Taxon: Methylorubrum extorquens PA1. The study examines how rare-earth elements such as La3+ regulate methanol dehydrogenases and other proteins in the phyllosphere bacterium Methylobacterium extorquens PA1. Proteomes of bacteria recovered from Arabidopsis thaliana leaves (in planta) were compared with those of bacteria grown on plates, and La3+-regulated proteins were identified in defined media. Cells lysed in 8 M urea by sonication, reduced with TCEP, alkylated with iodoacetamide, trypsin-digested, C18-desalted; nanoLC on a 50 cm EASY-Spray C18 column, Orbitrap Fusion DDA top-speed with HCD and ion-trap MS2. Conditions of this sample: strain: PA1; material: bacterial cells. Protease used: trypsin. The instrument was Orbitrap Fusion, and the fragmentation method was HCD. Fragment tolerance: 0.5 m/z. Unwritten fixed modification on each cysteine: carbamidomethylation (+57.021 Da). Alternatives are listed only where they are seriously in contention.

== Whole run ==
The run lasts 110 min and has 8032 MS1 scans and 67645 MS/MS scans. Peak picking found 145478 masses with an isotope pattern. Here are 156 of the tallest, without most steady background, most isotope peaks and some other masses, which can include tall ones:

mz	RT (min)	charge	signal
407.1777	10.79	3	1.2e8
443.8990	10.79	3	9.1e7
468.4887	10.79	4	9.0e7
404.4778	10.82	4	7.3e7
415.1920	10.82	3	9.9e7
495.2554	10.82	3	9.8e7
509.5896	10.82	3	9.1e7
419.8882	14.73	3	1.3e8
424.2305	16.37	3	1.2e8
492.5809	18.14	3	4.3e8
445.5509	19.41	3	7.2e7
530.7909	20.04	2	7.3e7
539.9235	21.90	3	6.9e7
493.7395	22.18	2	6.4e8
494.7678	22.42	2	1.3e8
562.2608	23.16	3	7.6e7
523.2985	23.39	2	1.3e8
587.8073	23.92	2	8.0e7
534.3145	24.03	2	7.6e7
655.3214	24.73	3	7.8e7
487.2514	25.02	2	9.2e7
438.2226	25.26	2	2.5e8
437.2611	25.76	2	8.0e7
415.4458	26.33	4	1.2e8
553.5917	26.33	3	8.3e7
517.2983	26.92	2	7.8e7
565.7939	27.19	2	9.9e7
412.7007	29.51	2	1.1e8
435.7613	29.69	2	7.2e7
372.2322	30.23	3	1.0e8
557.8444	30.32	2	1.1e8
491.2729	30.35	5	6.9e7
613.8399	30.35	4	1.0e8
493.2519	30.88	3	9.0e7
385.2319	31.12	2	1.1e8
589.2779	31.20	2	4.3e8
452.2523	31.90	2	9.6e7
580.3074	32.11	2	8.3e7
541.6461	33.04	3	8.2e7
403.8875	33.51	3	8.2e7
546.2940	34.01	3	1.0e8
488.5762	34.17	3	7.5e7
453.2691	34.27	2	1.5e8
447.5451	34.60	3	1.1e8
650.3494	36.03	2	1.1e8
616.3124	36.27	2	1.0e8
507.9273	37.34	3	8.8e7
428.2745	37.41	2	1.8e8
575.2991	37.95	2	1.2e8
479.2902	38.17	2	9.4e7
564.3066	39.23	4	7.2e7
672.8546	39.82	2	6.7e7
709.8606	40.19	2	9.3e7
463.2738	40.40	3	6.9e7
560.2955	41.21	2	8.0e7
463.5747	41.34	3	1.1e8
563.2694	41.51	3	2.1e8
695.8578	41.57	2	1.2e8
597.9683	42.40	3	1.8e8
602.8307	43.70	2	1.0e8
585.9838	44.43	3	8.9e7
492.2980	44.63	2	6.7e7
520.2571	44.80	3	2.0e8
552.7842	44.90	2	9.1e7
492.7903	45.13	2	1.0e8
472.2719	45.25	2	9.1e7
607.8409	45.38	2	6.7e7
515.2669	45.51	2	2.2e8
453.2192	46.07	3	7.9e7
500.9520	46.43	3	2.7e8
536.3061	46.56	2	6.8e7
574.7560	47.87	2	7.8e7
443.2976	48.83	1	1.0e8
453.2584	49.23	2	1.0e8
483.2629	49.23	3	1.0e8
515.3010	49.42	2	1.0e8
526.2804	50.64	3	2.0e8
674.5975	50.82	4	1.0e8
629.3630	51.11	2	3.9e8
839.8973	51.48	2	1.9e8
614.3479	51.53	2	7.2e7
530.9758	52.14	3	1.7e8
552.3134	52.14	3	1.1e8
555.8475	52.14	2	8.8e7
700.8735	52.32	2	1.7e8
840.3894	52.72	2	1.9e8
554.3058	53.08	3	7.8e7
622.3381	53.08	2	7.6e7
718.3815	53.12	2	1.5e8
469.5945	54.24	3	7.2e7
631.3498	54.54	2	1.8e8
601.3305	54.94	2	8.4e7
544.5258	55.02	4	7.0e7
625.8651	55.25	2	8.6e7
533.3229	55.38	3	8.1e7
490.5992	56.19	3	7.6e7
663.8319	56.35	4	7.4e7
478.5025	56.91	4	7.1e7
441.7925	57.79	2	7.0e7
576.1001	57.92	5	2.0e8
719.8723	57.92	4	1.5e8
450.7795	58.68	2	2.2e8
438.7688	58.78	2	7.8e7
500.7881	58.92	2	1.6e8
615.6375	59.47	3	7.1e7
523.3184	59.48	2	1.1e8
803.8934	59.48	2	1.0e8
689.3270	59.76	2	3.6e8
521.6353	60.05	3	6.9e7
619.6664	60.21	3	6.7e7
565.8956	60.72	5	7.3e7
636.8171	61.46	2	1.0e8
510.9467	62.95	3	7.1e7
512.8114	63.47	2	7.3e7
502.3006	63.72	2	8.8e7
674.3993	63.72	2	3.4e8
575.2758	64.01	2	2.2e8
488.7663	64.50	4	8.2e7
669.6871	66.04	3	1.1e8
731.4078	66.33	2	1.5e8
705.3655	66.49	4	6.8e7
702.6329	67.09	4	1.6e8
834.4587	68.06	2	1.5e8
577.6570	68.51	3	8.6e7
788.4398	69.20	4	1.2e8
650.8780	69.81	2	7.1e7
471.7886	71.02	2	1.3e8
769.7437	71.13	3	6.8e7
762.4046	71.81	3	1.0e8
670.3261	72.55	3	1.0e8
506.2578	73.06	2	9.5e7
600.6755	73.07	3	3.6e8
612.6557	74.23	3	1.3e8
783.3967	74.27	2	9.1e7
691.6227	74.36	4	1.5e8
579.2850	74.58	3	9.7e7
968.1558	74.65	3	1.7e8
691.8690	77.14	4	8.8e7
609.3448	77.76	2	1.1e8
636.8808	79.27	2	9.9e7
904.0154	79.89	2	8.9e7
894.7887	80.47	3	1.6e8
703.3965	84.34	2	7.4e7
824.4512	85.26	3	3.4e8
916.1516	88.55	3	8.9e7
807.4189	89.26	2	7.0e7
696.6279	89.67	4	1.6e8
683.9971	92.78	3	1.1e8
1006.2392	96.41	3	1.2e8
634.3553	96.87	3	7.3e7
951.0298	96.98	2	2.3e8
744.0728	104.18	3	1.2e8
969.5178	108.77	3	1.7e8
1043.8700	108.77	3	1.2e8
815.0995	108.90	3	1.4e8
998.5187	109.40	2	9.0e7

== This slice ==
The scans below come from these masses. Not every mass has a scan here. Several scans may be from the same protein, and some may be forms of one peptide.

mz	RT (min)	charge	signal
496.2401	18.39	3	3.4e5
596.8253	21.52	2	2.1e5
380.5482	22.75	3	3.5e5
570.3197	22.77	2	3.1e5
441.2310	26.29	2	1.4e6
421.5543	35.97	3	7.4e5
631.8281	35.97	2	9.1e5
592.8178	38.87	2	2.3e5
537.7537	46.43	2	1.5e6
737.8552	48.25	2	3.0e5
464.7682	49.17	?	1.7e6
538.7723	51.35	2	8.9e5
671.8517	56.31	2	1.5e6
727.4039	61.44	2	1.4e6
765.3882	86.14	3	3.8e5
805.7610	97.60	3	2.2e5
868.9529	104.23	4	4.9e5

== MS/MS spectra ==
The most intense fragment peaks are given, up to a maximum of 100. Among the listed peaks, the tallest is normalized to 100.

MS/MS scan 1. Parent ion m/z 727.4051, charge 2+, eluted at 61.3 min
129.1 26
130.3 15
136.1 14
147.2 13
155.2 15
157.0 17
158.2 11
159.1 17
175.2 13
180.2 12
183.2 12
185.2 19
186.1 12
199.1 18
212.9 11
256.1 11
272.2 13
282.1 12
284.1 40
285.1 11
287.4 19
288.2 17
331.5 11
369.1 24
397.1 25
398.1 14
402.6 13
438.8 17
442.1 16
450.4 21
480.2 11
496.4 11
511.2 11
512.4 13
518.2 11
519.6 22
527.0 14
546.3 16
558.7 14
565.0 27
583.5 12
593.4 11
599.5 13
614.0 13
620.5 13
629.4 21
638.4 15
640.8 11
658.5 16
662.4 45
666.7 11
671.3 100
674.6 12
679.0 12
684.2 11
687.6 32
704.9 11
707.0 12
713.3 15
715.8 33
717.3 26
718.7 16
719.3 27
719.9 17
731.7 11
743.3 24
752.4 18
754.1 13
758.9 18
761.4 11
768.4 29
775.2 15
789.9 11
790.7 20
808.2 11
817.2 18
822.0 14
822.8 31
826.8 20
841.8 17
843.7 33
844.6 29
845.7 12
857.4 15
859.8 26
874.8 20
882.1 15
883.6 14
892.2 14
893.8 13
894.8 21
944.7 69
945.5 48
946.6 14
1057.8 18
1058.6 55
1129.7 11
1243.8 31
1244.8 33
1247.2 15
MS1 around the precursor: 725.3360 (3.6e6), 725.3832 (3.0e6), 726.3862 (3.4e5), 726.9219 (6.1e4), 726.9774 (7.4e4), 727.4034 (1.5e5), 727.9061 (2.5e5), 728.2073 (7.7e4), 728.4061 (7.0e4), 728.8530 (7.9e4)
Candidates, best first: {"LPGEITGQIQELR": 0.99}
From: Thioredoxin domain-containing protein (TK0001_4503, A0A2N9AUT4, Methylorubrum extorquens)
Assigned peaks: 158.2 (y1-17), 175.2 (y1), 183.2 (a2), 397.1 (b4), 593.4 (b6-18), 658.5 (y5), 671.3 (y12^2), 718.7 (p-18^2), 843.7 (y7), 944.7 (y8), 945.5 (y8 iso1), 1057.8 (y9), 1243.8 (y11)

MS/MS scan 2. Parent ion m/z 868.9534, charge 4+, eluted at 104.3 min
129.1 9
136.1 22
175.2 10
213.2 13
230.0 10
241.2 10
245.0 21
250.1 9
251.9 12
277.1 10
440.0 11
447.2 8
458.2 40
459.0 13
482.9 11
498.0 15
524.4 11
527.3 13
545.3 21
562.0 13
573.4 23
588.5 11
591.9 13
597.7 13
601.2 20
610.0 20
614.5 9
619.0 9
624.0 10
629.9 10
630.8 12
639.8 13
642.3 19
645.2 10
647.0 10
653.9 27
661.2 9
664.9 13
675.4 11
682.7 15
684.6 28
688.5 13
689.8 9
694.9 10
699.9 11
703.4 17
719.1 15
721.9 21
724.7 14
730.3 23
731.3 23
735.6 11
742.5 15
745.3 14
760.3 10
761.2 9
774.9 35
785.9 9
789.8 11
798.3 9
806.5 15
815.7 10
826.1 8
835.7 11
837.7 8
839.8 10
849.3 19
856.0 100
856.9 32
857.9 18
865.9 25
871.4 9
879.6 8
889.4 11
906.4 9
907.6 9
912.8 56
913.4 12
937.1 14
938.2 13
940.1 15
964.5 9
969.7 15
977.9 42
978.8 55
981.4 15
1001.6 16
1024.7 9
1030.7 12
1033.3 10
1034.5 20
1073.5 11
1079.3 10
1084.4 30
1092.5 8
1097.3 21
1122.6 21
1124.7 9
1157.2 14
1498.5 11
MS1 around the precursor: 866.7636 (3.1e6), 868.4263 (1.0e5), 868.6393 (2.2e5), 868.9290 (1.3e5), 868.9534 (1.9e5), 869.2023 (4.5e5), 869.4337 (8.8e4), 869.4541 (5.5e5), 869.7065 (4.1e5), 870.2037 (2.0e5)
Candidates, best first: {"IYSMTKPLTSLAVLMLYEEGRFQLDDPVSR": 0.90}
From: Beta-lactamase (Mchl_4865, B7KSG2, Methylorubrum extorquens)
Assigned peaks: 136.1 (imm. Y), 175.2 (y1), 277.1 (b2), 458.2 (y4), 459.0 (y4 iso1), 562.0 (b10^2), 573.4 (y5), 653.9 (b12^2), 688.5 (y6), 703.4 (b13^2), 760.3 (b14^2), 856.0 (y14^2), 912.8 (y15^2), 977.9 (y16^2), 1034.5 (y17^2), 1084.4 (y18^2), 1092.5 (b19^2), 1122.6 (b10)

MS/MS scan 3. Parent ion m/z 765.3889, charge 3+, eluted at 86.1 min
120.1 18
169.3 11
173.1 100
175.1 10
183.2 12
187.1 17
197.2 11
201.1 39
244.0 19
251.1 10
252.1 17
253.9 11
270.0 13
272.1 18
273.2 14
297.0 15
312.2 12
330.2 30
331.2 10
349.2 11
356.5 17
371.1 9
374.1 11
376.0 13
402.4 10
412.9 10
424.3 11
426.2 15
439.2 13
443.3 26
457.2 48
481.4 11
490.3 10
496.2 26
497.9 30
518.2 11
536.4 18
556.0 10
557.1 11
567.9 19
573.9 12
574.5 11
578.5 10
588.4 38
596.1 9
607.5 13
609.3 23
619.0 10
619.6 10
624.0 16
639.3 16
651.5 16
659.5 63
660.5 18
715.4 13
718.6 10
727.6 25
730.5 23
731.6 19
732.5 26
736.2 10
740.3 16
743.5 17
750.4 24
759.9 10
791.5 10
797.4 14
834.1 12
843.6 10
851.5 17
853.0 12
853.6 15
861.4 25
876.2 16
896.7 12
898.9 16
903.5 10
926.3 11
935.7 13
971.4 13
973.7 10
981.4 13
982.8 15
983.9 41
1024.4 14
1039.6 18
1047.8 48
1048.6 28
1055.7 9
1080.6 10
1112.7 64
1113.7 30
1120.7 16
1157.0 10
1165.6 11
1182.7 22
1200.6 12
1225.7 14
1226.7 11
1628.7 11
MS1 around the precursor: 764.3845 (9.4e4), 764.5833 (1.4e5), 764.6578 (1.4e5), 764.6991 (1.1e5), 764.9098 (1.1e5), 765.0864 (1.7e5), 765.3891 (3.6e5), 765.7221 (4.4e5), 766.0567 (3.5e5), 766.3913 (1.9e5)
Candidates, best first: {"TVELMLMNHLPGDLAAMGQPR": 0.99}
From: Beta-lactamase (Mchl_4865, B7KSG2, Methylorubrum extorquens)
Assigned peaks: 173.1 (a2), 175.1 (y1), 183.2 (b2-18), 201.1 (b2), 272.1 (y2), 312.2 (b3-18), 330.2 (b3), 443.3 (b4), 457.2 (y4), 557.1 (y11^2), 588.4 (y5), 659.5 (y6), 660.5 (y6 iso1), 730.5 (y7), 843.6 (y8), 1047.8 (y19^2), 1112.7 (y11), 1113.7 (y11 iso1), 1182.7 (b10), 1225.7 (y12), 1226.7 (y12 iso1)

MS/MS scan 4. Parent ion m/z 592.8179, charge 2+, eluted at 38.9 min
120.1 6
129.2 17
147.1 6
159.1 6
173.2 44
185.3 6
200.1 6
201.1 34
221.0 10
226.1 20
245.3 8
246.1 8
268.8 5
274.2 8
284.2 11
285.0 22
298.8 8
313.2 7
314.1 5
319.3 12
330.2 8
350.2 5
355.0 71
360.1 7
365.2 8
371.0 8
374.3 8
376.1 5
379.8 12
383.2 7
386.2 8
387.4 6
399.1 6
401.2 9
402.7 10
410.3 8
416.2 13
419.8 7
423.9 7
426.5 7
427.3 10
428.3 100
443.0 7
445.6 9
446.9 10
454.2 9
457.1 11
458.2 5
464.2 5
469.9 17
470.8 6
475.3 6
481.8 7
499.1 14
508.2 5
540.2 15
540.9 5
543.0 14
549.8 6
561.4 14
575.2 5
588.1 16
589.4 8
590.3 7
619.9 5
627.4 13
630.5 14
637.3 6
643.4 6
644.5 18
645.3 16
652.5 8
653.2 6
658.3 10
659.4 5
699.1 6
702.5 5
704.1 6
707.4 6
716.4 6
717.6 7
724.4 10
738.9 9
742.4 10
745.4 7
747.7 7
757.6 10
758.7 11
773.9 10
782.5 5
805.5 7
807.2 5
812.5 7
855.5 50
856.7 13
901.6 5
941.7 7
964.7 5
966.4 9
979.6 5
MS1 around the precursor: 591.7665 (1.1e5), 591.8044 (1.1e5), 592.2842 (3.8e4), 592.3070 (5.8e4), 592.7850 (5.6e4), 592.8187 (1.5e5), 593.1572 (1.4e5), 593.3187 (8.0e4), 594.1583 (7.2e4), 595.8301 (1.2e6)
Candidates, best first: {"SLEPQQDIVR": 0.98}
From: Cyclic nucleotide-binding protein (BK022_00750, A0A1S1PAB7, Methylorubrum extorquens)
Assigned peaks: 173.2 (a2), 201.1 (b2), 274.2 (y2), 330.2 (b3), 379.8 (y6^2), 427.3 (b4), 428.3 (y7^2), 630.5 (y5), 855.5 (y7)

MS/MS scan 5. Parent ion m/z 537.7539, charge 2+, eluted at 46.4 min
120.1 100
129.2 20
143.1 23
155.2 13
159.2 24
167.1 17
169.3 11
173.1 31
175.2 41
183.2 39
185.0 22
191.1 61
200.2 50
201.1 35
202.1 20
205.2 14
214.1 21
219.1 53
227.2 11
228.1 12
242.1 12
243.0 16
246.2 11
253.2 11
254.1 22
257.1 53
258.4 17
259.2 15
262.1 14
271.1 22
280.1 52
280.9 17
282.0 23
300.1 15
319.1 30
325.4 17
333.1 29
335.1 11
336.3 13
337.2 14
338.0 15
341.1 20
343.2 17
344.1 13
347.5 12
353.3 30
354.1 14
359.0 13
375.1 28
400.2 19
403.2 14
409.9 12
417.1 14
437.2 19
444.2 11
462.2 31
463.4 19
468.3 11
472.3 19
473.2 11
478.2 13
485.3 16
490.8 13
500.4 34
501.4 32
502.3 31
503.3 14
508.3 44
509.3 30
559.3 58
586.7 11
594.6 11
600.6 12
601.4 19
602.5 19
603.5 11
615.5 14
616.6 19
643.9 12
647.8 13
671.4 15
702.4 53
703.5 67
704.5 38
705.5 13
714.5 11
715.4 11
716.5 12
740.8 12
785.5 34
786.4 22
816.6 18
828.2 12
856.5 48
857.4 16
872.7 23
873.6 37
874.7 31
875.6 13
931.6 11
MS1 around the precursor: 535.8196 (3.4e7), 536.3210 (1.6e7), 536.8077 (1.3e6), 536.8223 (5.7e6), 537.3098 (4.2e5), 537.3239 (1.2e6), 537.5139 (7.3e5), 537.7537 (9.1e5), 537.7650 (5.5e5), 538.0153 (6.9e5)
Candidates, best first: {"FAANYAFDR": 0.99}
From: Beta-lactamase (Mchl_4865, B7KSG2, Methylorubrum extorquens)
Assigned peaks: 175.2 (y1), 191.1 (a2), 219.1 (b2), 508.3 (y4), 671.4 (y5), 785.5 (y6 or b7), 856.5 (y7), 857.4 (y7 iso1)

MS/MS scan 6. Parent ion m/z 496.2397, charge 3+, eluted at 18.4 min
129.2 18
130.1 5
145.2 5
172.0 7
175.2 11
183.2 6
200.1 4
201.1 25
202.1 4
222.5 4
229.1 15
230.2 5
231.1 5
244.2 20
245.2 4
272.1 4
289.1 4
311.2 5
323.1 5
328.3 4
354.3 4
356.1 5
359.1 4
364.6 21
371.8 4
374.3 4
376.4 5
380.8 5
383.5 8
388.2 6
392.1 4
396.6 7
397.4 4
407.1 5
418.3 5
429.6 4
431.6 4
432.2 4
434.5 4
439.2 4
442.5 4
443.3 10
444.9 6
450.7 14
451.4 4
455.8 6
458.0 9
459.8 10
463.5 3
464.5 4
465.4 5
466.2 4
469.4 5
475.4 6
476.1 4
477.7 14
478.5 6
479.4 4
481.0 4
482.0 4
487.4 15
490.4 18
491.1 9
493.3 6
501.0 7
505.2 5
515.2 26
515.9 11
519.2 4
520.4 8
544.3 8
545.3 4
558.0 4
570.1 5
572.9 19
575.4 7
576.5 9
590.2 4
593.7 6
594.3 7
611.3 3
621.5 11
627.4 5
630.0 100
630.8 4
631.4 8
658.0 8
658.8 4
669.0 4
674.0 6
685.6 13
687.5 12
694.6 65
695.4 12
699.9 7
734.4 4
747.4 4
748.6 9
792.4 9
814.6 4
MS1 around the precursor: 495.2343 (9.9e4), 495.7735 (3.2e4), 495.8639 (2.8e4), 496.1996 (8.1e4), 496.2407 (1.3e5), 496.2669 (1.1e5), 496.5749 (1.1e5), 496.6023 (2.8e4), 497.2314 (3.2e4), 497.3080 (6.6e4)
Candidates, best first: {"VENDEGRPVANMR": 0.99}
From: Thioredoxin domain-containing protein (TK0001_4503, A0A2N9AUT4, Methylorubrum extorquens)
Assigned peaks: 175.2 (y1), 201.1 (a2), 229.1 (b2), 450.7 (y8^2), 515.2 (y9^2), 572.9 (y10^2), 630.0 (y11^2), 687.5 (y6), 694.6 (y12^2)

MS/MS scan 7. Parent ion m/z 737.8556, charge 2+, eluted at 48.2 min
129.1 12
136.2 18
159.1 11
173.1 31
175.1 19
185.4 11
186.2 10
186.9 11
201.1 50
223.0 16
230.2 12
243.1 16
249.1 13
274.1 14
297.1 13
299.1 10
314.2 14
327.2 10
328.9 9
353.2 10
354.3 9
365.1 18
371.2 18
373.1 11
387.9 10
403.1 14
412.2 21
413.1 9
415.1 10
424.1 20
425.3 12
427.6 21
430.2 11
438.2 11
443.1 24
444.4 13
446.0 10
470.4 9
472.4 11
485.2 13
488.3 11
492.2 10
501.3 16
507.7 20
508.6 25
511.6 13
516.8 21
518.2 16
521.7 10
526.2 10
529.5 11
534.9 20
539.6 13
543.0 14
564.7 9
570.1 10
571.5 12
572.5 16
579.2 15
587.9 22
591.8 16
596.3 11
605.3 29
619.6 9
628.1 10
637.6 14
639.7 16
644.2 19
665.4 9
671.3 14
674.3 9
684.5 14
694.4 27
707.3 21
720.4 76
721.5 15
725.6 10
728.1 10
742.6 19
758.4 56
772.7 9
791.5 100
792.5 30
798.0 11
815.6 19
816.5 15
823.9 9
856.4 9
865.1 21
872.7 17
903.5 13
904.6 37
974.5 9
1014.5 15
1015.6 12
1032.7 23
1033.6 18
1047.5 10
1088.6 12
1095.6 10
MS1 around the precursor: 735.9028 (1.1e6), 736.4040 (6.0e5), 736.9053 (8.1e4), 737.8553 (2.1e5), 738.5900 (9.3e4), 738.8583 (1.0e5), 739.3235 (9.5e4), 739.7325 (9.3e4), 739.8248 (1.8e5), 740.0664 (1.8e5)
Candidates, best first: {"AELEQIADSDEVR": 0.99}
From: Thioredoxin domain-containing protein (TK0001_4503, A0A2N9AUT4, Methylorubrum extorquens)
Assigned peaks: 173.1 (a2), 175.1 (y1), 201.1 (b2), 274.1 (y2), 314.2 (b3), 403.1 (y3), 443.1 (b4), 518.2 (y4), 571.5 (b5), 605.3 (y5), 684.5 (b6), 720.4 (y6), 721.5 (y6 iso1), 791.5 (y7), 792.5 (y7 iso1), 904.6 (y8), 1032.7 (y9), 1033.6 (y9 iso1)

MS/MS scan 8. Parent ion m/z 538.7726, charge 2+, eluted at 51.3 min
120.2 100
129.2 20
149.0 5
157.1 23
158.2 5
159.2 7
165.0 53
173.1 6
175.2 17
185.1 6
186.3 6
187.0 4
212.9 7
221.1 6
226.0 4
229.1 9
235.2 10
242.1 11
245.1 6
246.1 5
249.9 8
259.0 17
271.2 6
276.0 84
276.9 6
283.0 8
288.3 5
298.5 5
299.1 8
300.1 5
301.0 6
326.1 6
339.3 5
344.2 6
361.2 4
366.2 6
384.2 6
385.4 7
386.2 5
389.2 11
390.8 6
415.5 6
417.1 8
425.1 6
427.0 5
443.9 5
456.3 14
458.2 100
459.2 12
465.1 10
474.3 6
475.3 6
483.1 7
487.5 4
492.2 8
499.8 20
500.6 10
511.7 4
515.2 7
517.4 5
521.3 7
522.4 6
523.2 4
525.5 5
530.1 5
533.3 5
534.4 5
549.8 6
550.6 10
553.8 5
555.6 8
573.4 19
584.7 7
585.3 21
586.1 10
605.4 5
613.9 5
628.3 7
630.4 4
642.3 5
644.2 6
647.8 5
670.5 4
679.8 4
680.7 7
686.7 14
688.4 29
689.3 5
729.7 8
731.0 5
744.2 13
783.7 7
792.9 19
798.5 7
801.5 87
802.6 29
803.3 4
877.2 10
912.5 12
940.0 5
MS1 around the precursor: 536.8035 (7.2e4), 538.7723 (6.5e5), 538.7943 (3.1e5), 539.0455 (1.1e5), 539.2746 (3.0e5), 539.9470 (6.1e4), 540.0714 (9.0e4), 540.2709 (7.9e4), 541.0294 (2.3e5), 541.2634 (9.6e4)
Compared with scan 2, this peptide measures about 2396.25 Da lighter. The peaks in common include scan 2's y1, y4, y5 and y6.
Candidates, best first: {"FQLDDPVSR": 0.99}
From: Beta-lactamase (Mchl_4865, B7KSG2, Methylorubrum extorquens)
Assigned peaks: 157.1 (y1-18), 175.2 (y1), 245.1 (y2-17), 259.0 (b2-17), 276.0 (b2), 389.2 (b3), 458.2 (y4), 459.2 (y4 iso1), 573.4 (y5), 688.4 (y6), 689.3 (y6 iso1), 801.5 (y7), 802.6 (y7 iso1), 912.5 (y8-17)

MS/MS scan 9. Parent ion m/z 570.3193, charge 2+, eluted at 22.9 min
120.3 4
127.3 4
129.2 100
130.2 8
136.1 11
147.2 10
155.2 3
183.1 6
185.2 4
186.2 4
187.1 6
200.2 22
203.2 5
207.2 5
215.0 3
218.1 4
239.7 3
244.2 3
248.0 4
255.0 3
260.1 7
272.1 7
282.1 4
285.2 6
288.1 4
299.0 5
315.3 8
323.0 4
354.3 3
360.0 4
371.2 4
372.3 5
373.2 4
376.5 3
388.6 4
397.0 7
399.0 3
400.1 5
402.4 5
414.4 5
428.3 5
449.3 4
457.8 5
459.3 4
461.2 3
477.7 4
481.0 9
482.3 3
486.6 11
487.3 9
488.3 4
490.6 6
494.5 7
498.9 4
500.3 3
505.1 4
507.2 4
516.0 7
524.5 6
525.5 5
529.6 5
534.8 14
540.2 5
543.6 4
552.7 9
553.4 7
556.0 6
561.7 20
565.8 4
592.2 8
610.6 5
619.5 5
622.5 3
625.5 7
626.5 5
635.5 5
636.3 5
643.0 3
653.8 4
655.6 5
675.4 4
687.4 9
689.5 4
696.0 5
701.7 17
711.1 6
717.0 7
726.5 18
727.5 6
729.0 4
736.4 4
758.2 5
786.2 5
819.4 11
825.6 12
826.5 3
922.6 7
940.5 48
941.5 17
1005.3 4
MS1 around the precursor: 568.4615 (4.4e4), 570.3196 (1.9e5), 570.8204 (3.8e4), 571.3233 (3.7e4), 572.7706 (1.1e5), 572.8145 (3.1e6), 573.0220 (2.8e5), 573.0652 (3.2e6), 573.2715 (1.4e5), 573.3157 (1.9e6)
Candidates, best first: {"AKDVTTYTLK": 0.99}
From: Uncharacterized protein (KEC54_09970, A0AAX3WNN9, Methylorubrum extorquens)
Assigned peaks: 129.2 (y1-18), 136.1 (imm. Y), 147.2 (y1), 200.2 (b2), 260.1 (y2), 315.3 (b3), 414.4 (b4), 487.3 (a5), 524.5 (y4), 534.8 (y9^2), 561.7 (p-18^2), 726.5 (y6), 727.5 (y6 iso1), 825.6 (y7), 826.5 (y7 iso1), 922.6 (y8-18), 940.5 (y8), 941.5 (y8 iso1)

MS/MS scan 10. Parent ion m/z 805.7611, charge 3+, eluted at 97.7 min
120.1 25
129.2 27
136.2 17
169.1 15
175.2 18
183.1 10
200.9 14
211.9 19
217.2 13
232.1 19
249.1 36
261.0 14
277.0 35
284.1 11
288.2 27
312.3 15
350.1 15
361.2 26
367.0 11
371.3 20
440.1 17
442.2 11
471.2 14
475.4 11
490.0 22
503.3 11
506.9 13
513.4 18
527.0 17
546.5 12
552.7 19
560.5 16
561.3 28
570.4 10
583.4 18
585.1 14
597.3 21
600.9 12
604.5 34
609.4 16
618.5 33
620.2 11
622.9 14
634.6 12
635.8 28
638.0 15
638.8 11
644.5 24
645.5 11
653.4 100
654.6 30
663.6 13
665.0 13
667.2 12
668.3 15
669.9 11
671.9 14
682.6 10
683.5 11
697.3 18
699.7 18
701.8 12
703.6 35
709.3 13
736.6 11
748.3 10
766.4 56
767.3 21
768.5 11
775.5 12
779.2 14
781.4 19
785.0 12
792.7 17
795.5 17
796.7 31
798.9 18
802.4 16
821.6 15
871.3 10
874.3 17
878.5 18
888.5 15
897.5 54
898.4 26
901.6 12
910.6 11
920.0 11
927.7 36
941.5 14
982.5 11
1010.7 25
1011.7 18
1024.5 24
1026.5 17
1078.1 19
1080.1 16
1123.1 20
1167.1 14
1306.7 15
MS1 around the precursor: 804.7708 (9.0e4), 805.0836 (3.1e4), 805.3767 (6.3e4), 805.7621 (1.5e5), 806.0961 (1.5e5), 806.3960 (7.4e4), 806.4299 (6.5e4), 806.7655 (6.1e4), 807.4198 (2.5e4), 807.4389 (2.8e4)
Compared with scan 2, this peptide measures about 1057.52 Da lighter. Shared peaks include scan 2's b2, b13^2 and y1.
Candidates, best first: {"IYSMTKPLTSLAVLMLYEEGR": 0.99}
From: Beta-lactamase (Mchl_4865, B7KSG2, Methylorubrum extorquens)
Assigned peaks: 136.2 (imm. Y), 175.2 (y1), 232.1 (y2), 249.1 (a2), 277.0 (b2), 361.2 (y3), 618.5 (b11^2), 653.4 (y5), 654.6 (y5 iso1), 703.6 (b13^2), 766.4 (y6), 767.3 (y6 iso1), 821.6 (b7), 897.5 (y7), 898.4 (y7 iso1), 910.6 (y16^2), 1010.7 (y8), 1011.7 (y8 iso1), 1306.7 (b12)

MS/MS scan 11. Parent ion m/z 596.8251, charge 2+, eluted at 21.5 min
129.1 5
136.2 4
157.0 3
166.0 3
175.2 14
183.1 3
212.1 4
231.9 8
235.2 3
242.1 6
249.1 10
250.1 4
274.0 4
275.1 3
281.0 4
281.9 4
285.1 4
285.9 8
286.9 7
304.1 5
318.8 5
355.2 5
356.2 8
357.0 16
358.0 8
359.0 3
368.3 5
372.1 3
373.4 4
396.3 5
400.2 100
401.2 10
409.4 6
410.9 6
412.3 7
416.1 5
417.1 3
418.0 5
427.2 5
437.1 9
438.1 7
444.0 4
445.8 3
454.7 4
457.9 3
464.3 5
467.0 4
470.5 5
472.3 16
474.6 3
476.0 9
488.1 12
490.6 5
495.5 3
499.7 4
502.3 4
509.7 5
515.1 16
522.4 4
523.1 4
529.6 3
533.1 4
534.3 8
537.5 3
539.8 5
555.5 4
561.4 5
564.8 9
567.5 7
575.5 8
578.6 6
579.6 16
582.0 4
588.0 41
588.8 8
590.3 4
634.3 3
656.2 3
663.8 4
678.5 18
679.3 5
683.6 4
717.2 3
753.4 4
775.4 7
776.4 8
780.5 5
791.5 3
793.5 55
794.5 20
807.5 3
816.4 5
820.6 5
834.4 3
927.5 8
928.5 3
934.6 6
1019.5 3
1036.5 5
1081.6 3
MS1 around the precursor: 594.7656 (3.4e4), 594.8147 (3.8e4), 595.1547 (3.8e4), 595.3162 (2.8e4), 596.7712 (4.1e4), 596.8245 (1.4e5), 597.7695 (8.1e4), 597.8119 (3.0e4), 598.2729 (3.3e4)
Candidates, best first: {"RPLPVDDPQR": 0.99}
From: UDP-glucuronate decarboxylase (TK0001_0086, A0A2N9AH43, Methylorubrum extorquens)
Assigned peaks: 129.1 (a1), 175.2 (y1), 356.2 (y6-18^2), 400.2 (y3), 401.2 (y3 iso1), 464.3 (b4), 515.1 (y4), 588.0 (p-18^2), 678.5 (b6), 679.3 (b6 iso1), 775.4 (b7-18), 776.4 (b7-17), 793.5 (b7), 794.5 (b7 iso1), 1019.5 (y9-17)

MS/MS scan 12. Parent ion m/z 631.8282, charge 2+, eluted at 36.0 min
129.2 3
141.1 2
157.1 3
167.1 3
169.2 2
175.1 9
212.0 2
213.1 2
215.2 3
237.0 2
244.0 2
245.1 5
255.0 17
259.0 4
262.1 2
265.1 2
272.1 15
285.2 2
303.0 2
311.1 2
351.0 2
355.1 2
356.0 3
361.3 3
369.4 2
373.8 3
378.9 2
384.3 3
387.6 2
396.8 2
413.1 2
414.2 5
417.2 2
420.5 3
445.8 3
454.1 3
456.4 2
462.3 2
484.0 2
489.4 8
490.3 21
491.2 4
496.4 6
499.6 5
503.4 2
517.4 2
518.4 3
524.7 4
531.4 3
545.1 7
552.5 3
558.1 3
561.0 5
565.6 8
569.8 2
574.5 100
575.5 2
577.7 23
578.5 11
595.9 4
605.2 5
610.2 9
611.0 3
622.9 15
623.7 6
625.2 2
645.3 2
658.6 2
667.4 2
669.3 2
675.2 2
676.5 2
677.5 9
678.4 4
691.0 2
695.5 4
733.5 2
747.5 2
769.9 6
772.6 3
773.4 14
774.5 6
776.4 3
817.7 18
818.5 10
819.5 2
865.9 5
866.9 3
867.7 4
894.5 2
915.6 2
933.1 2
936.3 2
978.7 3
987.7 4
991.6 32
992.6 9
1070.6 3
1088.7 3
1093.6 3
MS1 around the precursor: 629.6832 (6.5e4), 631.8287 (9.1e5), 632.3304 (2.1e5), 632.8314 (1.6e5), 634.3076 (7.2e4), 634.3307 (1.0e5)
Candidates, best first: {"DRPFAADTITR": 0.99}
From: Beta-lactamase (Mchl_4865, B7KSG2, Methylorubrum extorquens)
Assigned peaks: 157.1 (y1-18), 175.1 (y1), 255.0 (b2-17), 272.1 (b2), 490.3 (y4), 491.2 (y4 iso1), 574.5 (y10^2), 622.9 (p-18^2), 773.4 (b7), 774.5 (b7 iso1), 991.6 (y9), 992.6 (y9 iso1), 1070.6 (b10-18), 1088.7 (b10)

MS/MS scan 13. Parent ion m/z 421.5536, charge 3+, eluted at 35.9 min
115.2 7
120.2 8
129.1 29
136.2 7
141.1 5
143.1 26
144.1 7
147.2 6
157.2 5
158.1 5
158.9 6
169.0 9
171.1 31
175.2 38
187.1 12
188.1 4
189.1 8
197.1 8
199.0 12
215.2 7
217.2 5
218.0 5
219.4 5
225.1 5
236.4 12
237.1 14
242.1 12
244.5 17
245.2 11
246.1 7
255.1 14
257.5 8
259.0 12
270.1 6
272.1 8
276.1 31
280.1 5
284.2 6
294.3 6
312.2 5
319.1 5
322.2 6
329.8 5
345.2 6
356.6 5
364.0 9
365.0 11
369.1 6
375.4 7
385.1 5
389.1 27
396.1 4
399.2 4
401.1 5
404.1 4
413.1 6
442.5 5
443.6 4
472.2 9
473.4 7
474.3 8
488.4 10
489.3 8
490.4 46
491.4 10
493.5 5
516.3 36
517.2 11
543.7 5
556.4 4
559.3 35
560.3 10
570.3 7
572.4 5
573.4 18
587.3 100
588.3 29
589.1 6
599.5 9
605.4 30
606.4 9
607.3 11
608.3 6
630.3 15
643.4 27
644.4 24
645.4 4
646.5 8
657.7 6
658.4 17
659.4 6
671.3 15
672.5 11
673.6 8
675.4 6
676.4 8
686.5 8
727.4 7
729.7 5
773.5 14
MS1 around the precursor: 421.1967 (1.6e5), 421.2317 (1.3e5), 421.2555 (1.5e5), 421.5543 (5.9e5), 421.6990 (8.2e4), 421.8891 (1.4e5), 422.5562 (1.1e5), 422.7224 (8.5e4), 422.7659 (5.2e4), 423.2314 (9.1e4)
The same neutral mass as scan 12, in a different charge state and at about the same time. Shared peaks include scan 12's b2, b7, y1 and y4.
Candidates, best first: {"DRPFAADTITR": 0.99}
From: Beta-lactamase (Mchl_4865, B7KSG2, Methylorubrum extorquens)
Assigned peaks: 120.2 (imm. F), 157.2 (y1-18), 175.2 (y1), 255.1 (b2-17), 272.1 (b2), 276.1 (y2), 490.4 (y4), 491.4 (y4 iso1), 516.3 (b4), 517.2 (b4 iso1), 587.3 (b5), 588.3 (b5 iso1), 605.4 (y5), 606.4 (y5 iso1), 658.4 (b6), 676.4 (y6), 773.5 (b7)

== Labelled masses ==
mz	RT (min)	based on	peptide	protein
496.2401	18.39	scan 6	VENDEGRPVANMR	Thioredoxin domain-containing protein (A0A2N9AUT4)
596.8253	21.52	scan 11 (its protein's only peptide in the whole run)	RPLPVDDPQR	UDP-glucuronate decarboxylase (A0A2N9AH43) (rests on one peptide)
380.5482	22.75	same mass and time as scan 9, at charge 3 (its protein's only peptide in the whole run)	AKDVTTYTLK	Uncharacterized protein (A0AAX3WNN9) (rests on one peptide)
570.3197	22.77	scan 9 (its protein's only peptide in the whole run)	AKDVTTYTLK	Uncharacterized protein (A0AAX3WNN9) (rests on one peptide)
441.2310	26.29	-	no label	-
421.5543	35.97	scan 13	DRPFAADTITR	Beta-lactamase (B7KSG2)
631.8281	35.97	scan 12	DRPFAADTITR	Beta-lactamase (B7KSG2)
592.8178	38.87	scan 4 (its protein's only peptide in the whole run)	SLEPQQDIVR	Cyclic nucleotide-binding protein (A0A1S1PAB7) (rests on one peptide)
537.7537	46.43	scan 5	FAANYAFDR	Beta-lactamase (B7KSG2)
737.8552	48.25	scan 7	AELEQIADSDEVR	Thioredoxin domain-containing protein (A0A2N9AUT4)
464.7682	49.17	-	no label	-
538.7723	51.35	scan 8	FQLDDPVSR	Beta-lactamase (B7KSG2)
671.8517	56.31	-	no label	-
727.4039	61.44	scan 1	LPGEITGQIQELR	Thioredoxin domain-containing protein (A0A2N9AUT4)
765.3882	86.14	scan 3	TVELMLMNHLPGDLAAMGQPR	Beta-lactamase (B7KSG2)
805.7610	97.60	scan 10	IYSMTKPLTSLAVLMLYEEGR	Beta-lactamase (B7KSG2)
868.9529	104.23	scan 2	IYSMTKPLTSLAVLMLYEEGRFQLDDPVSR	Beta-lactamase (B7KSG2)

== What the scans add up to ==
- Scans 1, 6 and 7: 3 peptides of Thioredoxin domain-containing protein (TK0001_4503, A0A2N9AUT4, Methylorubrum extorquens). These scans cover residues 32-57 and 163-175 of its 228 residues.
- Scans 2, 3, 5, 8, 10, 12 and 13: 6 peptides of Beta-lactamase (Mchl_4865, B7KSG2, Methylorubrum extorquens). These scans cover residues 60-100, 238-246 and 304-324 of its 405 residues.